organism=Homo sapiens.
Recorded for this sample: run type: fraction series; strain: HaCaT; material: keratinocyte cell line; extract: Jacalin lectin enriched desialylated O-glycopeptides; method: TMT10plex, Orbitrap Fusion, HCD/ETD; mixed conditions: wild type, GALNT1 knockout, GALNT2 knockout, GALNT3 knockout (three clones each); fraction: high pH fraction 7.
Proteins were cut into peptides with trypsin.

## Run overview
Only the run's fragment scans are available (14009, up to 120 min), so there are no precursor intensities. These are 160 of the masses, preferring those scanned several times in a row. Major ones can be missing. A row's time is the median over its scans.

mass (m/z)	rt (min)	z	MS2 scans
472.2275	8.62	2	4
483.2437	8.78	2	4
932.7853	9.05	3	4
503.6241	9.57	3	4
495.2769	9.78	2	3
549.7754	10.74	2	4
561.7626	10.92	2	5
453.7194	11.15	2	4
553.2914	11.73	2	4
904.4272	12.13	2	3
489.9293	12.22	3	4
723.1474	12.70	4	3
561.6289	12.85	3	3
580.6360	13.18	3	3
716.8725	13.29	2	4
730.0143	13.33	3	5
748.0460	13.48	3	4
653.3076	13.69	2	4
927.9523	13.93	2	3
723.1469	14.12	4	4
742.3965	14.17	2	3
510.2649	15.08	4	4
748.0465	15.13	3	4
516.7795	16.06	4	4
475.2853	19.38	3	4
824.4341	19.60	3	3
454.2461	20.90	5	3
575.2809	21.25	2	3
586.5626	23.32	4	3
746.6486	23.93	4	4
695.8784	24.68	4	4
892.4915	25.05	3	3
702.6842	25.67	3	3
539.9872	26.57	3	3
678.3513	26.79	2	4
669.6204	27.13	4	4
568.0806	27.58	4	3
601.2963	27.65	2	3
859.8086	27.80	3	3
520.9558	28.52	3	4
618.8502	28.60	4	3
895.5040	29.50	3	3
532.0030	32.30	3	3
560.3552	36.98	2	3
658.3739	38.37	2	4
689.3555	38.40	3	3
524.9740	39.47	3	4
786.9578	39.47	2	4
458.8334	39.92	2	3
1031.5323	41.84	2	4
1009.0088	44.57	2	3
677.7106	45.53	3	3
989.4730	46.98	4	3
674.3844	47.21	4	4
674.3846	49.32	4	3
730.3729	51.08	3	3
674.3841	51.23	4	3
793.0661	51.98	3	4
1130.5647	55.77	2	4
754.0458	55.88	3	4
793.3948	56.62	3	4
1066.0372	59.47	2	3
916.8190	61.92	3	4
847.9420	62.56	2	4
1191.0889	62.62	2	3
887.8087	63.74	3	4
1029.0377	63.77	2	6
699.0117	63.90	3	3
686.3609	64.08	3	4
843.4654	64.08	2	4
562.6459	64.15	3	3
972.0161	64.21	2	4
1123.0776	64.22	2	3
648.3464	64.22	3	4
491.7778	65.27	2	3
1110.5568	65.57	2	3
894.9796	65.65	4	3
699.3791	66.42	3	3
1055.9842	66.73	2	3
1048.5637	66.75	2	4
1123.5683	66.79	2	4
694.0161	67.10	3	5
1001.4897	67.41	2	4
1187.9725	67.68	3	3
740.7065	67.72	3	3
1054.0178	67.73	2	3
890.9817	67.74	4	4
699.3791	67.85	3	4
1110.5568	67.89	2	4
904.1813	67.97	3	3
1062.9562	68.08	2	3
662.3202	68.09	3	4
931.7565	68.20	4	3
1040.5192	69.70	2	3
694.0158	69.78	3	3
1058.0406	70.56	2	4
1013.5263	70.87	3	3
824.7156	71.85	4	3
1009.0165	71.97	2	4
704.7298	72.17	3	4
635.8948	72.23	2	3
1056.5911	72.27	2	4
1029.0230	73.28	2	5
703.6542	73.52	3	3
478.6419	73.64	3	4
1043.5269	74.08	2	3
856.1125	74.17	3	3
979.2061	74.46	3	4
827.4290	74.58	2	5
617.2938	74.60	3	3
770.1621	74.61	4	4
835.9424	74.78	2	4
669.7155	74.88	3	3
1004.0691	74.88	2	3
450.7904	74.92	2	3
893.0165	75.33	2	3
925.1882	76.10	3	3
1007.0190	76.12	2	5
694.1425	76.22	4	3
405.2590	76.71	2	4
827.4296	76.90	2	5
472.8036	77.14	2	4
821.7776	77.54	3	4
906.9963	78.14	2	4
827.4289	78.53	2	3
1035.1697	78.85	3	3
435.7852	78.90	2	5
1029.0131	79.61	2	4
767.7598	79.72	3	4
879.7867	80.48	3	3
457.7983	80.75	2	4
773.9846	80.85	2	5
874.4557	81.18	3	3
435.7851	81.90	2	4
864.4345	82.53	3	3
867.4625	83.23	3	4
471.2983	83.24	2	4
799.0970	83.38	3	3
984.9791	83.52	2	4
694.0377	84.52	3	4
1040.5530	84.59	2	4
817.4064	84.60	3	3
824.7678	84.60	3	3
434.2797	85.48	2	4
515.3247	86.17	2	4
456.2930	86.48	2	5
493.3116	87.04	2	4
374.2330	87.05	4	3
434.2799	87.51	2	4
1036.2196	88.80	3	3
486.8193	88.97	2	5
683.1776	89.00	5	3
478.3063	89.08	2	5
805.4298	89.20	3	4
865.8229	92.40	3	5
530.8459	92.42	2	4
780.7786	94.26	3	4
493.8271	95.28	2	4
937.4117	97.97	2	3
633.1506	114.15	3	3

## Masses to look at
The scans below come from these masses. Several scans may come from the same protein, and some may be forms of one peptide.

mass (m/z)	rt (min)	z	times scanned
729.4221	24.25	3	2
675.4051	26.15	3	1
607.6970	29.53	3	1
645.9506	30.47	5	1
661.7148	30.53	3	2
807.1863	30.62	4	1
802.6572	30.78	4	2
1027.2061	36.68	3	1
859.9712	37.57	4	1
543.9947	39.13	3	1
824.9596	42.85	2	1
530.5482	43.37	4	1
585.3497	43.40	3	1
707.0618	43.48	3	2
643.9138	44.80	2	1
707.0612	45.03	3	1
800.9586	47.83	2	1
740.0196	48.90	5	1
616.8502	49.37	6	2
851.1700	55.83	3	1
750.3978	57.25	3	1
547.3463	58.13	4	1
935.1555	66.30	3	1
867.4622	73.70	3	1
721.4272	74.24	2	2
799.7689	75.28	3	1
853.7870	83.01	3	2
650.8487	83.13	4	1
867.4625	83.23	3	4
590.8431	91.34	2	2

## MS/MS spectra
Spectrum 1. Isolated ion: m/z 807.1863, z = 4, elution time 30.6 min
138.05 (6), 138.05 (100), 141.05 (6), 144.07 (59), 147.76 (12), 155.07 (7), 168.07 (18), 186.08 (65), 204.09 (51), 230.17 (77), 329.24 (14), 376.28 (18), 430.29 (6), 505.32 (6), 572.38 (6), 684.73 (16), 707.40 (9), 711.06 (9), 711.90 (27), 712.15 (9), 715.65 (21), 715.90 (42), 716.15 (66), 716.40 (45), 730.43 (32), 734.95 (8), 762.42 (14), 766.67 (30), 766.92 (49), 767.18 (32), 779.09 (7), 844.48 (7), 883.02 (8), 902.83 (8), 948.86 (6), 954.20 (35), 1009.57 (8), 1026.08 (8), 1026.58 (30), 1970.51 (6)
Potential peptides: {"(+229.16)-VTVSGK(+229.16)ITHSPQAHDNPQEK(+229.16) and O-linked sugar of composition HexNAc1Hex1 (+365.132 Da), position not fixed by the fragments": "90%"}
Source protein: Ephrin-A1 (EFNA1, P20827)
Assignments:
ion	m/z
y1	376.28
y2	505.32
y4	730.43
y5	844.48
b1	329.24
b2	430.29
b7^2	572.38
b10^2	734.95
b13^2	883.02
b16^3	711.06
HexNAc fragment oxonium	138.05
HexNAc fragment oxonium	144.07
HexNAc-2H2O oxonium	168.07
HexNAc-H2O oxonium	186.08
HexNAc oxonium	204.09
Y0^4	715.90
Y1^4	766.67
Y0^3	954.20
tag ion	230.17
Y0^4 13C	716.15
Y0^4 13C2	716.40
Y1^4 13C	766.92
Y1^4 13C2	767.18

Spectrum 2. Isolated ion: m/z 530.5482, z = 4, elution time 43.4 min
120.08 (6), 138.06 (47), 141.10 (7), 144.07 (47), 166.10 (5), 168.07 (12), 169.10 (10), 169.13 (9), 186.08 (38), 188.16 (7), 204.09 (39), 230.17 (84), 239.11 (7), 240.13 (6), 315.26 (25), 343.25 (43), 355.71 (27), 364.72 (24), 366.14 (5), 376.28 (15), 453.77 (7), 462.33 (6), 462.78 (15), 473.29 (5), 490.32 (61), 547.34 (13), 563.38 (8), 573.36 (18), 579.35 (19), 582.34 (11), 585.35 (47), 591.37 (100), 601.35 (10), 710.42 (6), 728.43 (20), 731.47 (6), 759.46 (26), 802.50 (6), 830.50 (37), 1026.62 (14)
Potential peptides: {"(+229.16)-IFTPAAPVHTNK(+229.16) with O-linked sugar of composition HexNAc1Hex1 (+365.132 Da) (unlocalised)": "90%"}
Source protein: Putative divalent cation/proton antiporter TMEM165 (TMEM165, Q9HC07)
Assignments:
ion	m/z
y1	376.28
y4	728.43
y4^2	364.72
y6^2	462.78
b1	343.25
b2	490.32
b3	591.37
b5	759.46
b6	830.50
b8	1026.62
b9^2	582.34
y2-17	473.29
y4-18	710.42
y4-18^2	355.71
y6-18^2	453.77
b3-18	573.36
a1	315.26
a2	462.33
a3	563.38
a5	731.47
a6	802.50
HexNAc fragment oxonium	138.06
HexNAc fragment oxonium	144.07
HexNAc-2H2O oxonium	168.07
HexNAc-H2O oxonium	186.08
HexNAc oxonium	204.09
HexHexNAc oxonium	366.14
Y0^3	585.35
int PA-28	141.10
int PA	169.10
int HT	239.11
int PAA	240.13
F immonium	120.08
tag ion	230.17

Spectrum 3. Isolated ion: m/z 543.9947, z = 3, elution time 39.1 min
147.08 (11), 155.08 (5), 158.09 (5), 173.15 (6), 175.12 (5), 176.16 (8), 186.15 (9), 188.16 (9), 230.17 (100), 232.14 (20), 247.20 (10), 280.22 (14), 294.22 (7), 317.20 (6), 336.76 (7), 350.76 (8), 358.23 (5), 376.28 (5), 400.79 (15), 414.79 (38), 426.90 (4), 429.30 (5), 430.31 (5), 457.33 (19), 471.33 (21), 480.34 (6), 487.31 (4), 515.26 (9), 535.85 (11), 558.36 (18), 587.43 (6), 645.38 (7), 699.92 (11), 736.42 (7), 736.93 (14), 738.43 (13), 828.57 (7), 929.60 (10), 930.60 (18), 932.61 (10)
Potential peptides: {"(+229.16)-SLGSALK(+229.16)PGEGR": "99%"}
Source protein: Tripartite motif-containing protein 29 (TRIM29, Q14134)
Assignments:
ion	m/z
y1	175.12
y2	232.14
y5	515.26
b1	317.20
b3	487.31
b5	645.38
b7^2	558.36
b10^2	699.92
y1-17	158.09
tag ion	230.17

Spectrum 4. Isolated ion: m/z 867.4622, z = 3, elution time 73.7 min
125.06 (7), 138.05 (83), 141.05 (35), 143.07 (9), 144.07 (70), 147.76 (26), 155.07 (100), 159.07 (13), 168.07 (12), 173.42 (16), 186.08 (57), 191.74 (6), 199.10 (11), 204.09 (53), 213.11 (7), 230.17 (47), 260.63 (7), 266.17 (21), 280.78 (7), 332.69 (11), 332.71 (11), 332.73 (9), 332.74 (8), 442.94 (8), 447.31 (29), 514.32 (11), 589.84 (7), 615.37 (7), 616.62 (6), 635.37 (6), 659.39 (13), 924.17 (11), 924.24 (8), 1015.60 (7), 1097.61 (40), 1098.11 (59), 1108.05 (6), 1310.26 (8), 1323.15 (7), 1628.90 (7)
Potential peptides: unassigned

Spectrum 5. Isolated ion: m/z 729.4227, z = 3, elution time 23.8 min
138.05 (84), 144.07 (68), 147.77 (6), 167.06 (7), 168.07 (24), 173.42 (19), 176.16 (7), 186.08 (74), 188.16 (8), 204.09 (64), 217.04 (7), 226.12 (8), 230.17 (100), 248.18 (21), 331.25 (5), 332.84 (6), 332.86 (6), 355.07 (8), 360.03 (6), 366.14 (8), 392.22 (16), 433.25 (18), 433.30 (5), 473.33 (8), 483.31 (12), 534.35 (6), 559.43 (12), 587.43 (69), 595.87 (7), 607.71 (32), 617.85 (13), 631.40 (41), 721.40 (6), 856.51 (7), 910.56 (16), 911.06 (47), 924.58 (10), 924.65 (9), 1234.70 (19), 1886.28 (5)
Potential peptides: {"(+229.16)-K(+229.16)PPPSPQPTGK(+229.16), carrying O-linked sugar of composition HexNAc1Hex1 (+365.132 Da) at an undetermined site": "90%"}
Source protein: Isoform 2 of Protein OS-9 (OS9, Q13438-2) (or a close relative)
Assignments:
ion	m/z
y2	433.30
y3	534.35
y4	631.40
y6	856.51
y10	1234.70
y10^2	617.85
b1	587.43
b5^2	483.31
b7^2	595.87
a1	559.43
HexNAc fragment oxonium	138.05
HexNAc fragment oxonium	144.07
HexNAc-2H2O oxonium	168.07
HexNAc-H2O oxonium	186.08
HexNAc oxonium	204.09
HexHexNAc oxonium	366.14
Y0^3	607.71
Y0^2	911.06
int PQ	226.12
tag ion	230.17

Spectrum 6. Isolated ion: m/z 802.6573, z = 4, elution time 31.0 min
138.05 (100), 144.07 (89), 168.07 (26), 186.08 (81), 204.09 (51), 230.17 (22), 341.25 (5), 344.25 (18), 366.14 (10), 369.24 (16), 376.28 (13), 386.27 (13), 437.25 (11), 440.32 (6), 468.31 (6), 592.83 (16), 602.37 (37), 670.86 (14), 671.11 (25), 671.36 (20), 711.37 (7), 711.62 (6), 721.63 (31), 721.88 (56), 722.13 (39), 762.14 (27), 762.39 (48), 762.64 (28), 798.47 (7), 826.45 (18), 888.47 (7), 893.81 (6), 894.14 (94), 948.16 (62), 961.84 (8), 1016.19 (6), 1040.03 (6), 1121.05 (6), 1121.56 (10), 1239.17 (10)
Potential peptides: unknown

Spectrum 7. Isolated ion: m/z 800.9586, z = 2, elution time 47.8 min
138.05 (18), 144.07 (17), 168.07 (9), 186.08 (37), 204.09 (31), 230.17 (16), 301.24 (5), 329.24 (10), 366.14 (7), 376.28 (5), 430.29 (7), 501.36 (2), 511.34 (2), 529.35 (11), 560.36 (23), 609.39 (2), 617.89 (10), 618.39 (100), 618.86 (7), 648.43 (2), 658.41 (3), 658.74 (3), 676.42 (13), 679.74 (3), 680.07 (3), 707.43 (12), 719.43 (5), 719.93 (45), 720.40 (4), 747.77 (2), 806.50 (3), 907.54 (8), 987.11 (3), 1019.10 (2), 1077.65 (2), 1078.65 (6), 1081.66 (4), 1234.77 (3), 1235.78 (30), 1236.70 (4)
Potential peptides: {"(+229.16)-VTVFPSK(+229.16) and O-linked sugar of composition HexNAc1Hex1 (+365.132 Da), position not fixed by the fragments": "90%"}
Source protein: Integrin alpha-6 (ITGA6, P23229)
Assignments:
ion	m/z
y1	376.28
y3	560.36
y4	707.43
y5	806.50
y6	907.54
b1	329.24
b2	430.29
b3	529.35
b4	676.42
b3-18	511.34
b4-18	658.41
a1	301.24
a3	501.36
a4	648.43
HexNAc fragment oxonium	138.05
HexNAc fragment oxonium	144.07
HexNAc-2H2O oxonium	168.07
HexNAc-H2O oxonium	186.08
HexNAc oxonium	204.09
HexHexNAc oxonium	366.14
Y0^2	618.39
Y1^2	719.93
Y0	1235.78
tag ion	230.17

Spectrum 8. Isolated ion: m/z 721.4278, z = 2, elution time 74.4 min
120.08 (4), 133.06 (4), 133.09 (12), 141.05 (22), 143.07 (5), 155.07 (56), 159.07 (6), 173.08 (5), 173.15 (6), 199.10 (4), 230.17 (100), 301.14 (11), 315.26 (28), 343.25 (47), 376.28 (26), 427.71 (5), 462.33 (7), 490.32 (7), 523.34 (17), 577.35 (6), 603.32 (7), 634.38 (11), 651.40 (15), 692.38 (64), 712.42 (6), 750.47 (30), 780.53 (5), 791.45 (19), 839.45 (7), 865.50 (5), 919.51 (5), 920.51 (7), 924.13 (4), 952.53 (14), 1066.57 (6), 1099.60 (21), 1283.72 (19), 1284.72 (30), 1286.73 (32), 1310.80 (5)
Potential peptides: {"(+229.16)-LFSDVQFK(+229.16)": "99%"}
Source protein: X-ray repair cross-complementing protein 6 (XRCC6, P12956)
Assignments:
ion	m/z
y1	376.28
y2	523.34
y3	651.40
y4	750.47
y5	865.50
y6	952.53
y7	1099.60
b1	343.25
b2	490.32
b3	577.35
b4	692.38
b5	791.45
b6	919.51
b7	1066.57
y3-17	634.38
a1	315.26
a2	462.33
parent-18^2	712.42
F immonium	120.08
tag ion	230.17

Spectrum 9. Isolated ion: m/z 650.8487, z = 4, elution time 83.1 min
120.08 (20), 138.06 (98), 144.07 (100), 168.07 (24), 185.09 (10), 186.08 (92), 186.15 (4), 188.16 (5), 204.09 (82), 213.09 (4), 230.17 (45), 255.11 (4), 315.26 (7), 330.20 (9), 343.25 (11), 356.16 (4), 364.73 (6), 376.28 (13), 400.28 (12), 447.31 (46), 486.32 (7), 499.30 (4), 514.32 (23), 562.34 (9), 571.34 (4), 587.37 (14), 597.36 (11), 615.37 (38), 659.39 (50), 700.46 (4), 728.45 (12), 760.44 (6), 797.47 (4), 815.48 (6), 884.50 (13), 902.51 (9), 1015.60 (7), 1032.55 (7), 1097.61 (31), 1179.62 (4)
Potential peptides: {"(+229.16)-LGNTISSLFGGGTTPDAK(+229.16) with O-linked sugar of composition HexNAc2 (+406.159 Da) (unlocalised)": "90%"}
Source protein: Hypoxia up-regulated protein 1 (HYOU1, Q9Y4L1)
Assignments:
ion	m/z
y1	376.28
y2	447.31
y3	562.34
y4	659.39
y4^2	330.20
y5	760.44
y9	1032.55
y10	1179.62
b1	343.25
b2	400.28
b3	514.32
b4	615.37
b5	728.45
b6	815.48
b7	902.51
b8	1015.60
b4-18	597.36
b6-18	797.47
b7-18	884.50
a1	315.26
a3	486.32
a4	587.37
a5	700.46
HexNAc fragment oxonium	138.06
HexNAc fragment oxonium	144.07
HexNAc-2H2O oxonium	168.07
HexNAc-H2O oxonium	186.08
HexNAc oxonium	204.09
Y0^2	1097.61
int PD-28	185.09
int PD	213.09
F immonium	120.08
tag ion	230.17

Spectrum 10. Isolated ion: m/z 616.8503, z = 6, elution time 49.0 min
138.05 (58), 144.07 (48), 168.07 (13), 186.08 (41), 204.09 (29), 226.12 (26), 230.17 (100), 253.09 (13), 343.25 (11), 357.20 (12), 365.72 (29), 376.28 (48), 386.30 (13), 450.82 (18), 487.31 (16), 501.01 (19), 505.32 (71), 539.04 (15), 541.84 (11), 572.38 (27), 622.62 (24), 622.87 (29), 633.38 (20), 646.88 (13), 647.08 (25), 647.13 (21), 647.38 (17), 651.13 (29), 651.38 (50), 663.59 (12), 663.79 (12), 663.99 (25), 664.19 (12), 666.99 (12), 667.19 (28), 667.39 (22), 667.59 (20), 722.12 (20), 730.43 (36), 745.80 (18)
Potential peptides: {"(+229.16)-LK(+229.16)VTVSGK(+229.16)ITHSPQAHDNPQEK(+229.16), carrying O-linked sugar of composition HexNAc1Hex1 (+365.132 Da) at an undetermined site": "90%"}
Source protein: Ephrin-A1 (EFNA1, P20827)
Assignments:
ion	m/z
y1	376.28
y2	505.32
y3	633.38
y4	730.43
y4^2	365.72
b1	343.25
b4^2	450.82
b7^2	572.38
b8^3	501.01
b12^3	647.08
b14^3	722.12
b15^3	745.80
y2-18	487.31
y4-17^2	357.20
HexNAc fragment oxonium	138.05
HexNAc fragment oxonium	144.07
HexNAc-2H2O oxonium	168.07
HexNAc-H2O oxonium	186.08
HexNAc oxonium	204.09
Y0^5	666.99
int PQ	226.12
int HD	253.09
tag ion	230.17
Y0^5 13C	667.19
Y0^5 13C2	667.39
Y0^5 13C3	667.59

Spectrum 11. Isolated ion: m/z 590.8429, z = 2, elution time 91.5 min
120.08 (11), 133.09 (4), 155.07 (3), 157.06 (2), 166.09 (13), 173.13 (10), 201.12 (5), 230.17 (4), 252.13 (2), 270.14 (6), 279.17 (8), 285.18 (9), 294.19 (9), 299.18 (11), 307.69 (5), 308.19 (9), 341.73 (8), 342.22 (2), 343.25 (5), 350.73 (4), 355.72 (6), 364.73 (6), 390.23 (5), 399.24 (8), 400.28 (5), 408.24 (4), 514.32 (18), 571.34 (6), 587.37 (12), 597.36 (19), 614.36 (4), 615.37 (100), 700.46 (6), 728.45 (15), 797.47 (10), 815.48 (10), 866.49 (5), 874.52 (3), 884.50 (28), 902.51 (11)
Potential peptides: {"(+229.16)-LGNTISSLF": "99%"}
Source protein: Hypoxia up-regulated protein 1 (HYOU1, Q9Y4L1)
Assignments:
ion	m/z
y1	166.09
y2	279.17
b1	343.25
b2	400.28
b3	514.32
b4	615.37
b5	728.45
b6	815.48
b7	902.51
b4-18	597.36
b6-18	797.47
b7-18	884.50
a4	587.37
a5	700.46
a7	874.52
int IS-28	173.13
int IS	201.12
F immonium	120.08
tag ion	230.17

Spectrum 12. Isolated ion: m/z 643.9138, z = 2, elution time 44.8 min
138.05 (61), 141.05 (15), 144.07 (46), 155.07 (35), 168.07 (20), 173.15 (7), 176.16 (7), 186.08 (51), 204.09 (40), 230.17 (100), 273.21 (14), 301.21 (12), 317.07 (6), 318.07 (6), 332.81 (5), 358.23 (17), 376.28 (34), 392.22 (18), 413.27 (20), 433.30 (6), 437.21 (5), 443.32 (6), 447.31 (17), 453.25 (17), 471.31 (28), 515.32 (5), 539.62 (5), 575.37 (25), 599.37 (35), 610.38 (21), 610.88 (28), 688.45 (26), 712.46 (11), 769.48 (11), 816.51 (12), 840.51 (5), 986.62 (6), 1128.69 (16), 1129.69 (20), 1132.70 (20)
Potential peptides: {"(+229.16)-AGLQLGAAK(+229.16)": "99%"}
Source protein: Tripartite motif-containing protein 29 (TRIM29, Q14134)
Assignments:
ion	m/z
y1	376.28
y2	447.31
y4	575.37
y5	688.45
y6	816.51
y8	986.62
b1	301.21
b2	358.23
b3	471.31
b4	599.37
b5	712.46
b6	769.48
b7	840.51
a1	273.21
a3	443.32
tag ion	230.17

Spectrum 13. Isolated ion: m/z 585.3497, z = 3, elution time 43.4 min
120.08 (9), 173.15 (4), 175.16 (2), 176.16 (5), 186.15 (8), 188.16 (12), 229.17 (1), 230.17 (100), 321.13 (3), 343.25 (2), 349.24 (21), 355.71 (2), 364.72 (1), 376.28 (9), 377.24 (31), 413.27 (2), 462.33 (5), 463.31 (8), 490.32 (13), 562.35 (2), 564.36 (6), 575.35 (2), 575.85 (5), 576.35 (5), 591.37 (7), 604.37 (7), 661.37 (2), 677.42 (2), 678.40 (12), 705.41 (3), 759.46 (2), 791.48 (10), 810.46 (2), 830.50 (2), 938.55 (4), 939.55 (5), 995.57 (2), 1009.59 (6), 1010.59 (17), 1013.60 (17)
Potential peptides: {"(+229.16)-IFTPAAPVHTNK(+229.16)": "99%"}
Source protein: Putative divalent cation/proton antiporter TMEM165 (TMEM165, Q9HC07)
Assignments:
ion	m/z
y1	376.28
y4^2	364.72
y7	995.57
b1	343.25
b2	490.32
b3	591.37
b5	759.46
b6	830.50
y4-18^2	355.71
a2	462.33
F immonium	120.08
tag ion	230.17

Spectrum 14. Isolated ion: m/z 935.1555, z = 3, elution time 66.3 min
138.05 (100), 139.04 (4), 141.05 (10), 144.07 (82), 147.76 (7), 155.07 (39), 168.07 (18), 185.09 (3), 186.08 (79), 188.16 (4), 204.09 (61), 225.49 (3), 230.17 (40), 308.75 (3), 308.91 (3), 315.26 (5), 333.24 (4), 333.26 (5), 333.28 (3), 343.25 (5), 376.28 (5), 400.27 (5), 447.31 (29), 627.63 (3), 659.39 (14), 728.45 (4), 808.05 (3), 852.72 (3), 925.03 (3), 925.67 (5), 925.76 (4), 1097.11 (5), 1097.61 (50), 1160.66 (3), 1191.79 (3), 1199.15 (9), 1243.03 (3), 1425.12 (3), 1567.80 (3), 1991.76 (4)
Potential peptides: none found

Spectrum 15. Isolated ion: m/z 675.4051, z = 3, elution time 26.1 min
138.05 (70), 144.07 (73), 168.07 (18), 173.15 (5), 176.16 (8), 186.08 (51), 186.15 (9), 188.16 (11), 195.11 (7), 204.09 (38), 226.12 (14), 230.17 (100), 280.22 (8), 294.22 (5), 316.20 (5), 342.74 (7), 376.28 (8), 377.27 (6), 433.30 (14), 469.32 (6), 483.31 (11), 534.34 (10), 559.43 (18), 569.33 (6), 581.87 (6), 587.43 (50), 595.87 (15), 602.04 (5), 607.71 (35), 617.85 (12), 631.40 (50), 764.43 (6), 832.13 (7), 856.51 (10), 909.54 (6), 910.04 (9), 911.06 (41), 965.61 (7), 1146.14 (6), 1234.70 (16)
Potential peptides: {"(+229.16)-K(+229.16)PPPSPQPTGK(+229.16) plus O-linked sugar of composition HexNAc1 (+203.079 Da), site not determined": "90%"}
Source protein: Isoform 2 of Protein OS-9 (OS9, Q13438-2) (or a close relative)
Assignments:
ion	m/z
y1	376.28
y2	433.30
y3	534.34
y4	631.40
y4^2	316.20
y6	856.51
y9^2	569.33
y10	1234.70
y10^2	617.85
b1	587.43
b1^2	294.22
b2^2	342.74
b5	965.61
b5^2	483.31
b7^2	595.87
a1	559.43
HexNAc fragment oxonium	138.05
HexNAc fragment oxonium	144.07
HexNAc-2H2O oxonium	168.07
HexNAc-H2O oxonium	186.08
HexNAc oxonium	204.09
Y0^3	607.71
Y0^2	911.06
int PP	195.11
int PQ	226.12
tag ion	230.17

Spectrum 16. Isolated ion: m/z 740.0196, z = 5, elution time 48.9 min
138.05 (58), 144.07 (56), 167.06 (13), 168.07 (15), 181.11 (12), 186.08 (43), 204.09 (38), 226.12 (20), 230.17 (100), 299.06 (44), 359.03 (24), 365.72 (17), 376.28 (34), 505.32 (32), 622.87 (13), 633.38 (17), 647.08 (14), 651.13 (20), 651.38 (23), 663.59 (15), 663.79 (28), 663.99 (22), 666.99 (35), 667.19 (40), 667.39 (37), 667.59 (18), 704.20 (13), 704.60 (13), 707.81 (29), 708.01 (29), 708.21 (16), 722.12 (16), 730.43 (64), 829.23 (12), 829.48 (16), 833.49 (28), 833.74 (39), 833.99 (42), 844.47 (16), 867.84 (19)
Potential peptides: unassigned

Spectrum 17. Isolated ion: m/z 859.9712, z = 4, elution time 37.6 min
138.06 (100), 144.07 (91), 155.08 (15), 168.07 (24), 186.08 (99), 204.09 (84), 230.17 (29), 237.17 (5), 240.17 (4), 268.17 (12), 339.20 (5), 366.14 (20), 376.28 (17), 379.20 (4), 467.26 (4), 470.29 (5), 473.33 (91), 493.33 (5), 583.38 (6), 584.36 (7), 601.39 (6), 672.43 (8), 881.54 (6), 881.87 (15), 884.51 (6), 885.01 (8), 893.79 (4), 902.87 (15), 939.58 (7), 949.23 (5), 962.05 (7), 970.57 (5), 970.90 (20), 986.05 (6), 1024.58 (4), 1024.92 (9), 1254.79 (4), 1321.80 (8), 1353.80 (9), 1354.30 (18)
Potential peptides: no confident match

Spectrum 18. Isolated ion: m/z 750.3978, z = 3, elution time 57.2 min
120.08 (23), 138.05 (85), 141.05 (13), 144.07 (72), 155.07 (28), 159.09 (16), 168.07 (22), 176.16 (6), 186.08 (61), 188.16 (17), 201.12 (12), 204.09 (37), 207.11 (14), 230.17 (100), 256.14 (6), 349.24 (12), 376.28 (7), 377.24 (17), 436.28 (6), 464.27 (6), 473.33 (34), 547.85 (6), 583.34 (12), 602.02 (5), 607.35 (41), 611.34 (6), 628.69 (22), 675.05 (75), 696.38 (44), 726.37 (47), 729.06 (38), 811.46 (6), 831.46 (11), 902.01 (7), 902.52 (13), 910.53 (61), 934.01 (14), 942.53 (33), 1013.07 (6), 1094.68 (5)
Potential peptides: {"(+229.16)-FSFDIM(+15.99)PTARPK(+229.16) + O-linked sugar of composition HexNAc1Hex1 (+365.132 Da) (site open)": "90%"}
Source protein: Reticulon-4 receptor-like 1 (RTN4RL1, Q86UN2)
Assignments:
ion	m/z
y1	376.28
y2	473.33
b1	377.24
b2	464.27
b3	611.34
b4	726.37
y8-64	1094.68
a1	349.24
a2	436.28
a3	583.34
HexNAc fragment oxonium	138.05
HexNAc fragment oxonium	144.07
HexNAc-2H2O oxonium	168.07
HexNAc-H2O oxonium	186.08
HexNAc oxonium	204.09
Y0^3	628.69
Y1^3	696.38
Y0^2	942.53
parent-64^3	729.06
F immonium	120.08
tag ion	230.17

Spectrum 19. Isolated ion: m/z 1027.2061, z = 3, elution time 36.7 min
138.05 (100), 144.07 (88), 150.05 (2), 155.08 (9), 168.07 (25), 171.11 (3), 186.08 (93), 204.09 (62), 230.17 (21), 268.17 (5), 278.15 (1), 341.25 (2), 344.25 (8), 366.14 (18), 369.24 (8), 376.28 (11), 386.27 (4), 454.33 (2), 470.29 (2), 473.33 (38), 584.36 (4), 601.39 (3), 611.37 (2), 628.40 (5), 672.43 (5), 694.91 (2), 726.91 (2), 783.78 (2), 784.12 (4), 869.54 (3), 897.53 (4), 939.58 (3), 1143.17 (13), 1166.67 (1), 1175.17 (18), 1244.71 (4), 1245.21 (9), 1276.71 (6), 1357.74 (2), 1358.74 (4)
Potential peptides: {"(+229.16)-RLEPTAPPTM(+15.99)APGLAQPK(+229.16) with O-linked sugar of composition HexNAc2Hex2 (+730.264 Da); the site is not settled": "90%"}
Source protein: UL16-binding protein 3 (ULBP3, Q9BZM4)
Assignments:
ion	m/z
y1	376.28
y2	473.33
y3	601.39
y4	672.43
y7	939.58
y7^2	470.29
y12^2	726.91
b1	386.27
b3	628.40
b6	897.53
y3-17	584.36
y12-64^2	694.91
b3-17	611.37
a6	869.54
HexNAc fragment oxonium	138.05
HexNAc fragment oxonium	144.07
HexNAc-2H2O oxonium	168.07
HexNAc-H2O oxonium	186.08
HexNAc oxonium	204.09
HexHexNAc oxonium	366.14
Y0^3	783.78
Y0^2	1175.17
Y1^2	1276.71
int PG	155.08
int GL	171.11
int PGL	268.17
tag ion	230.17
Y0^3 13C	784.12

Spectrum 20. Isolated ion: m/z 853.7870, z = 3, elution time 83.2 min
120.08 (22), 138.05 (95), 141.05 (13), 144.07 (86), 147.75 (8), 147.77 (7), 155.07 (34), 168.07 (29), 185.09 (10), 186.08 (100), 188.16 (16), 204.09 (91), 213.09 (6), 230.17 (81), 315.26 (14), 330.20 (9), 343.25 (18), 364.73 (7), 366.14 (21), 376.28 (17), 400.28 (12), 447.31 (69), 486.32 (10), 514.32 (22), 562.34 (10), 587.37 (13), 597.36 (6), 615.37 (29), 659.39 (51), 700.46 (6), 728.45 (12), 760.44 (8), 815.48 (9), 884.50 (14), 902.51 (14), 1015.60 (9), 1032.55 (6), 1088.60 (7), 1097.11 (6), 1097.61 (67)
Potential peptides: {"(+229.16)-LGNTISSLFGGGTTPDAK(+229.16), carrying O-linked sugar of composition HexNAc1Hex1 (+365.132 Da) at an undetermined site": "90%"}
Source protein: Hypoxia up-regulated protein 1 (HYOU1, Q9Y4L1)
Assignments:
ion	m/z
y1	376.28
y2	447.31
y3	562.34
y4	659.39
y4^2	330.20
y5	760.44
y9	1032.55
b1	343.25
b2	400.28
b3	514.32
b4	615.37
b5	728.45
b6	815.48
b7	902.51
b8	1015.60
b4-18	597.36
b7-18	884.50
a1	315.26
a3	486.32
a4	587.37
a5	700.46
HexNAc fragment oxonium	138.05
HexNAc fragment oxonium	144.07
HexNAc-2H2O oxonium	168.07
HexNAc-H2O oxonium	186.08
HexNAc oxonium	204.09
HexHexNAc oxonium	366.14
Y0^2	1097.61
int PD-28	185.09
int PD	213.09
F immonium	120.08
tag ion	230.17

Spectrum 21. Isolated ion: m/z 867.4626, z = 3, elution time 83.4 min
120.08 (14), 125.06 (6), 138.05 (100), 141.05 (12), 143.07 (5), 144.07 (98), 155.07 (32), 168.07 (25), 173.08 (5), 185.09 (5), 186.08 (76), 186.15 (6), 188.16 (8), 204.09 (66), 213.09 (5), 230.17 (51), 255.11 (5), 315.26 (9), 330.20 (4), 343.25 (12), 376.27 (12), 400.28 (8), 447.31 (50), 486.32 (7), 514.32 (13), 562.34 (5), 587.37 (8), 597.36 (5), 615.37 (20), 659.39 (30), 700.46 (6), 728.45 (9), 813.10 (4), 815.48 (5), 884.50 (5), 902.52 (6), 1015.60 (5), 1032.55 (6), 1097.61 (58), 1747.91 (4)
Potential peptides: {"(+229.16)-LGNTISSLFGGGTTPDAK(+229.16) plus O-linked sugar of composition HexNAc2 (+406.159 Da), site not determined": "90%"}
Source protein: Hypoxia up-regulated protein 1 (HYOU1, Q9Y4L1)
Assignments:
ion	m/z
y1	376.27
y2	447.31
y3	562.34
y4	659.39
y4^2	330.20
y9	1032.55
b1	343.25
b2	400.28
b3	514.32
b4	615.37
b5	728.45
b6	815.48
b7	902.52
b8	1015.60
b16	1747.91
b4-18	597.36
b7-18	884.50
a1	315.26
a3	486.32
a4	587.37
a5	700.46
HexNAc fragment oxonium	138.05
HexNAc fragment oxonium	144.07
HexNAc-2H2O oxonium	168.07
HexNAc-H2O oxonium	186.08
HexNAc oxonium	204.09
Y0^2	1097.61
int PD-28	185.09
int PD	213.09
F immonium	120.08
tag ion	230.17

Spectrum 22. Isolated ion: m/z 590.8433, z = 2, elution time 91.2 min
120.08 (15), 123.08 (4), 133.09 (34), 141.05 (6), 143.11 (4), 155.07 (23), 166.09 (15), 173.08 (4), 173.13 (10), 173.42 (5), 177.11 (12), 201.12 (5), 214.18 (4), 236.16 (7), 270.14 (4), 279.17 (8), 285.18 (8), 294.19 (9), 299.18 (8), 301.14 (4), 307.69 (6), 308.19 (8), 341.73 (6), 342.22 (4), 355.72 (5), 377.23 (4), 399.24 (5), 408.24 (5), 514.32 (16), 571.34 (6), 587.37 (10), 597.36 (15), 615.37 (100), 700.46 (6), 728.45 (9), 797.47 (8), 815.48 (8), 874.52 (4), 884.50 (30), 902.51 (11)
Same precursor as scan 11 and at about the same time. Recurring here: that scan's b3, b4, b5, b6, b7, y1 and y2.
Potential peptides: {"(+229.16)-LGNTISSLF": "99%"}
Source protein: Hypoxia up-regulated protein 1 (HYOU1, Q9Y4L1)
Assignments:
ion	m/z
y1	166.09
y2	279.17
b3	514.32
b4	615.37
b5	728.45
b6	815.48
b7	902.51
b4-18	597.36
b6-18	797.47
b7-18	884.50
a4	587.37
a5	700.46
a7	874.52
int IS-28	173.13
int IS	201.12
F immonium	120.08

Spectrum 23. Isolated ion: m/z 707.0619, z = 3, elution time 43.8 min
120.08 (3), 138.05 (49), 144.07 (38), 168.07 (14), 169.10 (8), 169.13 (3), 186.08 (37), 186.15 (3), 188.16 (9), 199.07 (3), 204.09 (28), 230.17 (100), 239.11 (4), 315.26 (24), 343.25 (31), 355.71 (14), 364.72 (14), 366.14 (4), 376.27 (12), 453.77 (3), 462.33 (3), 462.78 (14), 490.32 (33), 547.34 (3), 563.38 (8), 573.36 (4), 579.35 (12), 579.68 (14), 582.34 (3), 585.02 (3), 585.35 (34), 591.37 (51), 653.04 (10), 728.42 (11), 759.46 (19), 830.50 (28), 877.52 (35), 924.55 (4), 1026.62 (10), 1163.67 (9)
Potential peptides: {"(+229.16)-IFTPAAPVHTNK(+229.16), carrying O-linked sugar of composition HexNAc1Hex1 (+365.132 Da) at an undetermined site": "90%"}
Source protein: Putative divalent cation/proton antiporter TMEM165 (TMEM165, Q9HC07)
Assignments:
ion	m/z
y1	376.27
y4	728.42
y4^2	364.72
y6	924.55
y6^2	462.78
b1	343.25
b2	490.32
b3	591.37
b5	759.46
b6	830.50
b8	1026.62
b9	1163.67
b9^2	582.34
y4-18^2	355.71
y6-18^2	453.77
b3-18	573.36
a1	315.26
a2	462.33
a3	563.38
HexNAc fragment oxonium	138.05
HexNAc fragment oxonium	144.07
HexNAc-2H2O oxonium	168.07
HexNAc-H2O oxonium	186.08
HexNAc oxonium	204.09
HexHexNAc oxonium	366.14
Y0^3	585.35
Y1^3	653.04
Y0^2	877.52
int PA	169.10
int HT	239.11
F immonium	120.08
tag ion	230.17

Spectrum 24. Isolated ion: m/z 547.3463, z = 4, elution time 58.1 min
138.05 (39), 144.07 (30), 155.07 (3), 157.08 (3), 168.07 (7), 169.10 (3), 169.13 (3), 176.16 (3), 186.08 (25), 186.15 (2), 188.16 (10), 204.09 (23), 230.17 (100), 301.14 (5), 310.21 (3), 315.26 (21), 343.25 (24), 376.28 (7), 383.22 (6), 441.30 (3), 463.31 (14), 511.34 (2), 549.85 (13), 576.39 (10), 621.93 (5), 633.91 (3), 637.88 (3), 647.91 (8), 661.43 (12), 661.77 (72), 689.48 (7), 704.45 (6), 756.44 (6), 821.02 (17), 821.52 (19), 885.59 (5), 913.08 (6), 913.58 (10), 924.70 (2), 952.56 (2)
Potential peptides: {"(+229.16)-LPATEK(+229.16)PVLLSK(+229.16) + O-linked sugar of composition HexNAc1 (+203.079 Da) (site open)": "90%"}
Source protein: Hypoxia up-regulated protein 1 (HYOU1, Q9Y4L1)
Assignments:
ion	m/z
y1	376.28
y2	463.31
y3	576.39
y4	689.48
y6	885.59
y7^2	621.93
y11^2	821.02
b1	343.25
b3	511.34
b6^2	549.85
b8^2	647.91
b9^2	704.45
a1	315.26
HexNAc fragment oxonium	138.05
HexNAc fragment oxonium	144.07
HexNAc-2H2O oxonium	168.07
HexNAc-H2O oxonium	186.08
HexNAc oxonium	204.09
Y0^3	661.77
int PA	169.10
int PVL	310.21
int PATEK(+229.16)	756.44
tag ion	230.17
y11^2 13C	821.52

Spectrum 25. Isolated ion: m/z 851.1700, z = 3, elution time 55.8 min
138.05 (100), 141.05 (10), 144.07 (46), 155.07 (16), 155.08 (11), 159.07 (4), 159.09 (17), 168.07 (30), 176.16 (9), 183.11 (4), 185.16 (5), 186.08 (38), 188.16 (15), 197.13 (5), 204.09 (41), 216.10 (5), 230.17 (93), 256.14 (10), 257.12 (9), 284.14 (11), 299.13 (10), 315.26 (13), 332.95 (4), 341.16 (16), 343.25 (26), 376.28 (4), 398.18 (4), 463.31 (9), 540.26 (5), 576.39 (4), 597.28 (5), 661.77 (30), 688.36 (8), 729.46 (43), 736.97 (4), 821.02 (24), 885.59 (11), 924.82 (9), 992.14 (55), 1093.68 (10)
Potential peptides: {"(+229.16)-LPATEK(+229.16)PVLLSK(+229.16) and O-linked sugar of composition HexNAc2Hex1 (+568.212 Da), position not fixed by the fragments": "90%"}
Source protein: Hypoxia up-regulated protein 1 (HYOU1, Q9Y4L1)
Assignments:
ion	m/z
y1	376.28
y2	463.31
y3	576.39
y6	885.59
y9^2	736.97
y11^2	821.02
b1	343.25
a1	315.26
HexNAc fragment oxonium	138.05
HexNAc fragment oxonium	144.07
HexNAc-2H2O oxonium	168.07
HexNAc-H2O oxonium	186.08
HexNAc oxonium	204.09
Y0^3	661.77
Y1^3	729.46
Y0^2	992.14
Y1^2	1093.68
int PV	197.13
tag ion	230.17

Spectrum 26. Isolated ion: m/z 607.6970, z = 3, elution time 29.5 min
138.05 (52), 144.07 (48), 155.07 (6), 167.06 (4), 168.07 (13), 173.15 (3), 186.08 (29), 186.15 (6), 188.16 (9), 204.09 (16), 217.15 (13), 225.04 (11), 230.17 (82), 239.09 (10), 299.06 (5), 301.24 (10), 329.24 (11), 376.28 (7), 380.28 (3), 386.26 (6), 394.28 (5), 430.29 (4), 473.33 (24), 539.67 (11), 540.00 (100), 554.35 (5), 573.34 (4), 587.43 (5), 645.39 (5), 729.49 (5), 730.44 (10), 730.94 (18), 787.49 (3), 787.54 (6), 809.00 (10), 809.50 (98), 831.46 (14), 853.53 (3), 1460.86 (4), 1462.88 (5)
Potential peptides: {"(+229.16)-VTK(+229.16)PC(+57.02)TPK(+229.16) with O-linked sugar of composition HexNAc1 (+203.079 Da); the site is not settled": "90%"}
Source protein: Midkine (MDK, P21741)
Assignments:
ion	m/z
y1	376.28
y2	473.33
y5	831.46
y7^2	645.39
b1	329.24
b2	430.29
b3	787.54
b3^2	394.28
b6^2	573.34
a1	301.24
HexNAc fragment oxonium	138.05
HexNAc fragment oxonium	144.07
HexNAc-2H2O oxonium	168.07
HexNAc-H2O oxonium	186.08
HexNAc oxonium	204.09
Y0^3	540.00
Y0^2	809.50
tag ion	230.17

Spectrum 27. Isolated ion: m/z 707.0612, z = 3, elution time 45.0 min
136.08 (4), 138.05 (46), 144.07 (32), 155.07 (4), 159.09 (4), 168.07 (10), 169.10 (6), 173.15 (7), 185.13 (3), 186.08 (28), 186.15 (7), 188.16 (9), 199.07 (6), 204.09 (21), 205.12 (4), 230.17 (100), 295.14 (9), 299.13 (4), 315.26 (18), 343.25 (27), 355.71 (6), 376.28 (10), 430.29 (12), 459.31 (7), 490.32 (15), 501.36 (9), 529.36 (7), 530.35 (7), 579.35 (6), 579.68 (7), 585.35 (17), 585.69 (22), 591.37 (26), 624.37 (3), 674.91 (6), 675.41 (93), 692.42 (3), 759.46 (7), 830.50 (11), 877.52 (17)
Potential peptides: {"(+229.16)-IFTPAAPVHTNK(+229.16) + O-linked sugar of composition HexNAc1Hex1 (+365.132 Da) (site open)": "90%"}
Source protein: Putative divalent cation/proton antiporter TMEM165 (TMEM165, Q9HC07)
Assignments:
ion	m/z
y1	376.28
b1	343.25
b2	490.32
b3	591.37
b5	759.46
b6	830.50
y4-18^2	355.71
a1	315.26
HexNAc fragment oxonium	138.05
HexNAc fragment oxonium	144.07
HexNAc-2H2O oxonium	168.07
HexNAc-H2O oxonium	186.08
HexNAc oxonium	204.09
Y0^3	585.35
Y0^2	877.52
int PA	169.10
tag ion	230.17
Y0^3 13C	585.69

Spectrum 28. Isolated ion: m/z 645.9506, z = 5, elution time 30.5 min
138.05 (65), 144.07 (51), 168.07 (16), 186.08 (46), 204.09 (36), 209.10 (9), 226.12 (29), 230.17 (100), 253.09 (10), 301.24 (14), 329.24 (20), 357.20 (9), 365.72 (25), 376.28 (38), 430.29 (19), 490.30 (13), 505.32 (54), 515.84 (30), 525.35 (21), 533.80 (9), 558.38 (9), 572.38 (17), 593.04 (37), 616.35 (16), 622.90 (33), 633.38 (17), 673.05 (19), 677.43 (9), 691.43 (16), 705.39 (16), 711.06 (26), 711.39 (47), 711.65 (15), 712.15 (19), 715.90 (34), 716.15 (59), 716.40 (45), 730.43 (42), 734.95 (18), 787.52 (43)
Potential peptides: {"(+229.16)-VTVSGK(+229.16)ITHSPQAHDNPQEK(+229.16) and O-linked sugar of composition HexNAc1Hex1 (+365.132 Da), position not fixed by the fragments": "90%"}
Source protein: Ephrin-A1 (EFNA1, P20827)
Assignments:
ion	m/z
y1	376.28
y2	505.32
y3	633.38
y4	730.43
y4^2	365.72
b1	329.24
b2	430.29
b6^2	515.84
b7^2	572.38
b8^2	622.90
b9^2	691.43
b10^2	734.95
b10^3	490.30
b15^3	673.05
b16^3	711.06
y3-17	616.35
y4-17^2	357.20
a1	301.24
HexNAc fragment oxonium	138.05
HexNAc fragment oxonium	144.07
HexNAc-2H2O oxonium	168.07
HexNAc-H2O oxonium	186.08
HexNAc oxonium	204.09
Y0^4	715.90
int AH	209.10
int PQ	226.12
int HD	253.09
tag ion	230.17
b16^3 13C	711.39
Y0^4 13C	716.15
Y0^4 13C2	716.40

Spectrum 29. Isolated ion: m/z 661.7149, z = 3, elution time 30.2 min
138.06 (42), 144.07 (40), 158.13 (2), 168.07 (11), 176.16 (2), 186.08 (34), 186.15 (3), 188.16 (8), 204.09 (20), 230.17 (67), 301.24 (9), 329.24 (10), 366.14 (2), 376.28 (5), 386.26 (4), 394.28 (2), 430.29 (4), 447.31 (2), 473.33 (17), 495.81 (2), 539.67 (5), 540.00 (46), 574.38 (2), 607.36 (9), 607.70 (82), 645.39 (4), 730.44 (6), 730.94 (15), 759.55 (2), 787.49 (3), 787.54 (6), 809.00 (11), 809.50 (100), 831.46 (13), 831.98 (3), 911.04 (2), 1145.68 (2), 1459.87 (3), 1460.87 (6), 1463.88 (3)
Potential peptides: {"(+229.16)-VTK(+229.16)PC(+57.02)TPK(+229.16) with O-linked sugar of composition HexNAc1Hex1 (+365.132 Da); the site is not settled": "90%"}
Source protein: Midkine (MDK, P21741)
Assignments:
ion	m/z
y1	376.28
y2	473.33
y3	574.38
y5	831.46
y7^2	645.39
b1	329.24
b2	430.29
b3	787.54
b3^2	394.28
b6	1145.68
a1	301.24
a3	759.55
HexNAc fragment oxonium	138.06
HexNAc fragment oxonium	144.07
HexNAc-2H2O oxonium	168.07
HexNAc-H2O oxonium	186.08
HexNAc oxonium	204.09
HexHexNAc oxonium	366.14
Y0^3	540.00
Y1^3	607.70
Y0^2	809.50
Y1^2	911.04
tag ion	230.17

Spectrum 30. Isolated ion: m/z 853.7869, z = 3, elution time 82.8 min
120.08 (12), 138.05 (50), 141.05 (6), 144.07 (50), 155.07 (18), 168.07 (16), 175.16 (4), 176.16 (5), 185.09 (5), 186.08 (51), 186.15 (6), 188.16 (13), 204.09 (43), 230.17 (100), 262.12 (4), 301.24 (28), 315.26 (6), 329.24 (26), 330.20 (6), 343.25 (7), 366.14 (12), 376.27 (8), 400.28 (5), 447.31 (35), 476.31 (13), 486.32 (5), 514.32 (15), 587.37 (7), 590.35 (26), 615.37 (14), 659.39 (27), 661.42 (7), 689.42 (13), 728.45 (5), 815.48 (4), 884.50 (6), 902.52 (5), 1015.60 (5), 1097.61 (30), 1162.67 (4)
Potential peptides: {"(+229.16)-LGNTISSLFGGGTTPDAK(+229.16) plus O-linked sugar of composition HexNAc1Hex1 (+365.132 Da), site not determined": "90%"}
Source protein: Hypoxia up-regulated protein 1 (HYOU1, Q9Y4L1)
Assignments:
ion	m/z
y1	376.27
y2	447.31
y4	659.39
y4^2	330.20
b1	343.25
b2	400.28
b3	514.32
b4	615.37
b5	728.45
b6	815.48
b7	902.52
b8	1015.60
b9	1162.67
b7-18	884.50
a1	315.26
a3	486.32
a4	587.37
HexNAc fragment oxonium	138.05
HexNAc fragment oxonium	144.07
HexNAc-2H2O oxonium	168.07
HexNAc-H2O oxonium	186.08
HexNAc oxonium	204.09
HexHexNAc oxonium	366.14
Y0^2	1097.61
int FGG	262.12
F immonium	120.08
tag ion	230.17

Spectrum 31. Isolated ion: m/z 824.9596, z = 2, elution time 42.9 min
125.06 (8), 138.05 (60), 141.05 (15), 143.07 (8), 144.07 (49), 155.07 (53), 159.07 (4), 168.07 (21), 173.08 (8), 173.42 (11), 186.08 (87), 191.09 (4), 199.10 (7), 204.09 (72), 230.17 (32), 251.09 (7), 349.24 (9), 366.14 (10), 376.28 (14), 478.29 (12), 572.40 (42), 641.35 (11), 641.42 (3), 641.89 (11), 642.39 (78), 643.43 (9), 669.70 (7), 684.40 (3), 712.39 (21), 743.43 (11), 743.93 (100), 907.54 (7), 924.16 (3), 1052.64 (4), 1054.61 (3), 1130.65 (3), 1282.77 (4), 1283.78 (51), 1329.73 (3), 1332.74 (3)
Potential peptides: {"(+229.16)-FT(+365.13)YAPVK(+229.16)": "90%"}
Source protein: CMP-N-acetylneuraminate-beta-galactosamide-alpha-2,3-sialyltransferase 2 (ST3GAL2, Q16842)
Assignments:
ion	m/z
y1	376.28
y3	572.40
y4	643.43
y6	907.54
b2	478.29
b3	641.35
b4	712.39
a1	349.24
HexNAc fragment oxonium	138.05
HexNAc fragment oxonium	144.07
HexNAc-2H2O oxonium	168.07
HexNAc-H2O oxonium	186.08
HexNAc oxonium	204.09
HexHexNAc oxonium	366.14
Y0^2	642.39
Y1^2	743.93
Y0	1283.78
tag ion	230.17

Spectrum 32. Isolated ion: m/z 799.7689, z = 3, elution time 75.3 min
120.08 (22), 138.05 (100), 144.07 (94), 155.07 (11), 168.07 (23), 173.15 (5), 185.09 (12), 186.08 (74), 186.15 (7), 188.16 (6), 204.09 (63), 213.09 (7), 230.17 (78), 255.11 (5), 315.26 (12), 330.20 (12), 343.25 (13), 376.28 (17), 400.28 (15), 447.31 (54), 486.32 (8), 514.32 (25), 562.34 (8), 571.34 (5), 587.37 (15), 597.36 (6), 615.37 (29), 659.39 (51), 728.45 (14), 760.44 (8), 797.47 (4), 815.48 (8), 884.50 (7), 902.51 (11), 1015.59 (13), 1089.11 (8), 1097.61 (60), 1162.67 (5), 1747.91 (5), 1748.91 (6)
Potential peptides: {"(+229.16)-LGNTISSLFGGGTTPDAK(+229.16), carrying O-linked sugar of composition HexNAc1 (+203.079 Da) at an undetermined site": "90%"}
Source protein: Hypoxia up-regulated protein 1 (HYOU1, Q9Y4L1)
Assignments:
ion	m/z
y1	376.28
y2	447.31
y3	562.34
y4	659.39
y4^2	330.20
y5	760.44
b1	343.25
b2	400.28
b3	514.32
b4	615.37
b5	728.45
b6	815.48
b7	902.51
b8	1015.59
b9	1162.67
b16	1747.91
b4-18	597.36
b6-18	797.47
b7-18	884.50
a1	315.26
a3	486.32
a4	587.37
HexNAc fragment oxonium	138.05
HexNAc fragment oxonium	144.07
HexNAc-2H2O oxonium	168.07
HexNAc-H2O oxonium	186.08
HexNAc oxonium	204.09
Y0^2	1097.61
int PD-28	185.09
int PD	213.09
F immonium	120.08
tag ion	230.17
b16 13C	1748.91

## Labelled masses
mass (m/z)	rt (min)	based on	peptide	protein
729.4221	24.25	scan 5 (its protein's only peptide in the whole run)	(+229.16)-K(+229.16)PPPSPQPTGK(+229.16) with O-linked sugar of composition HexNAc1Hex1 (+365.132 Da); the site is not settled	OS9 (or a close relative) (rests on one peptide)
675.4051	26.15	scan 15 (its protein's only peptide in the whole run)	(+229.16)-K(+229.16)PPPSPQPTGK(+229.16) with O-linked sugar of composition HexNAc1 (+203.079 Da) (unlocalised)	OS9 (or a close relative) (rests on one peptide)
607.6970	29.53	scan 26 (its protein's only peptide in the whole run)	(+229.16)-VTK(+229.16)PC(+57.02)TPK(+229.16) with O-linked sugar of composition HexNAc1 (+203.079 Da) (unlocalised)	MDK (rests on one peptide)
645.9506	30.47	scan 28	(+229.16)-VTVSGK(+229.16)ITHSPQAHDNPQEK(+229.16) plus O-linked sugar of composition HexNAc1Hex1 (+365.132 Da), site not determined	EFNA1
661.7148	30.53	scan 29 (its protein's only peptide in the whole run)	(+229.16)-VTK(+229.16)PC(+57.02)TPK(+229.16) + O-linked sugar of composition HexNAc1Hex1 (+365.132 Da) (site open)	MDK (rests on one peptide)
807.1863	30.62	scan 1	(+229.16)-VTVSGK(+229.16)ITHSPQAHDNPQEK(+229.16), carrying O-linked sugar of composition HexNAc1Hex1 (+365.132 Da) at an undetermined site	EFNA1
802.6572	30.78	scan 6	unassigned	-
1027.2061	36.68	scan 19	(+229.16)-RLEPTAPPTM(+15.99)APGLAQPK(+229.16) + O-linked sugar of composition HexNAc2Hex2 (+730.264 Da) (site open)	ULBP3
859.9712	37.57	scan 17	unassigned	-
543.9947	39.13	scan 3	(+229.16)-SLGSALK(+229.16)PGEGR	TRIM29
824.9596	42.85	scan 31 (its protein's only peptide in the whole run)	(+229.16)-FT(+365.13)YAPVK(+229.16)	ST3GAL2 (rests on one peptide)
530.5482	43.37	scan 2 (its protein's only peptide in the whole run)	(+229.16)-IFTPAAPVHTNK(+229.16) + O-linked sugar of composition HexNAc1Hex1 (+365.132 Da) (site open)	TMEM165 (rests on one peptide)
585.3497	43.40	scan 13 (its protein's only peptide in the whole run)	(+229.16)-IFTPAAPVHTNK(+229.16)	TMEM165 (rests on one peptide)
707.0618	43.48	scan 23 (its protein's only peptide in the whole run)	(+229.16)-IFTPAAPVHTNK(+229.16), carrying O-linked sugar of composition HexNAc1Hex1 (+365.132 Da) at an undetermined site	TMEM165 (rests on one peptide)
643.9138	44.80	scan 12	(+229.16)-AGLQLGAAK(+229.16)	TRIM29
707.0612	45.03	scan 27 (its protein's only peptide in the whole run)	(+229.16)-IFTPAAPVHTNK(+229.16) + O-linked sugar of composition HexNAc1Hex1 (+365.132 Da) (site open)	TMEM165 (rests on one peptide)
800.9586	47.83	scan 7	(+229.16)-VTVFPSK(+229.16) with O-linked sugar of composition HexNAc1Hex1 (+365.132 Da) (unlocalised)	ITGA6
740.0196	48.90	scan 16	unassigned	-
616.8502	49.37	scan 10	(+229.16)-LK(+229.16)VTVSGK(+229.16)ITHSPQAHDNPQEK(+229.16), carrying O-linked sugar of composition HexNAc1Hex1 (+365.132 Da) at an undetermined site	EFNA1
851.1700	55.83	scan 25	(+229.16)-LPATEK(+229.16)PVLLSK(+229.16) and O-linked sugar of composition HexNAc2Hex1 (+568.212 Da), position not fixed by the fragments	HYOU1
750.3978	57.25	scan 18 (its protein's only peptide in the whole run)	(+229.16)-FSFDIM(+15.99)PTARPK(+229.16) with O-linked sugar of composition HexNAc1Hex1 (+365.132 Da); the site is not settled	RTN4RL1 (rests on one peptide)
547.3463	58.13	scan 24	(+229.16)-LPATEK(+229.16)PVLLSK(+229.16) and O-linked sugar of composition HexNAc1 (+203.079 Da), position not fixed by the fragments	HYOU1
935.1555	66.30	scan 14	unassigned	-
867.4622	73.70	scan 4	unassigned	-
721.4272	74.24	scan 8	(+229.16)-LFSDVQFK(+229.16)	XRCC6
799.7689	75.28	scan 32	(+229.16)-LGNTISSLFGGGTTPDAK(+229.16), carrying O-linked sugar of composition HexNAc1 (+203.079 Da) at an undetermined site	HYOU1
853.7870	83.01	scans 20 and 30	(+229.16)-LGNTISSLFGGGTTPDAK(+229.16) and O-linked sugar of composition HexNAc1Hex1 (+365.132 Da), position not fixed by the fragments	HYOU1
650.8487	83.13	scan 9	(+229.16)-LGNTISSLFGGGTTPDAK(+229.16) with O-linked sugar of composition HexNAc2 (+406.159 Da); the site is not settled	HYOU1
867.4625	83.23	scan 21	(+229.16)-LGNTISSLFGGGTTPDAK(+229.16) with O-linked sugar of composition HexNAc2 (+406.159 Da); the site is not settled	HYOU1
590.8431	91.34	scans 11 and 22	(+229.16)-LGNTISSLF	HYOU1

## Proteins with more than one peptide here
- Scans 1, 10 and 28: 2 peptides of Ephrin-A1 (EFNA1, P20827). These scans cover residues 143-164 of its 205 residues.
- Scans 3 and 12: 2 peptides of Tripartite motif-containing protein 29 (TRIM29, Q14134). These scans cover residues 55-66 and 107-115 of its 588 residues.
- Scans 9, 11, 20, 21, 22, 24, 25, 30 and 32: 3 peptides of Hypoxia up-regulated protein 1 (HYOU1, Q9Y4L1). These scans cover residues 577-594 and 878-889 of its 999 residues.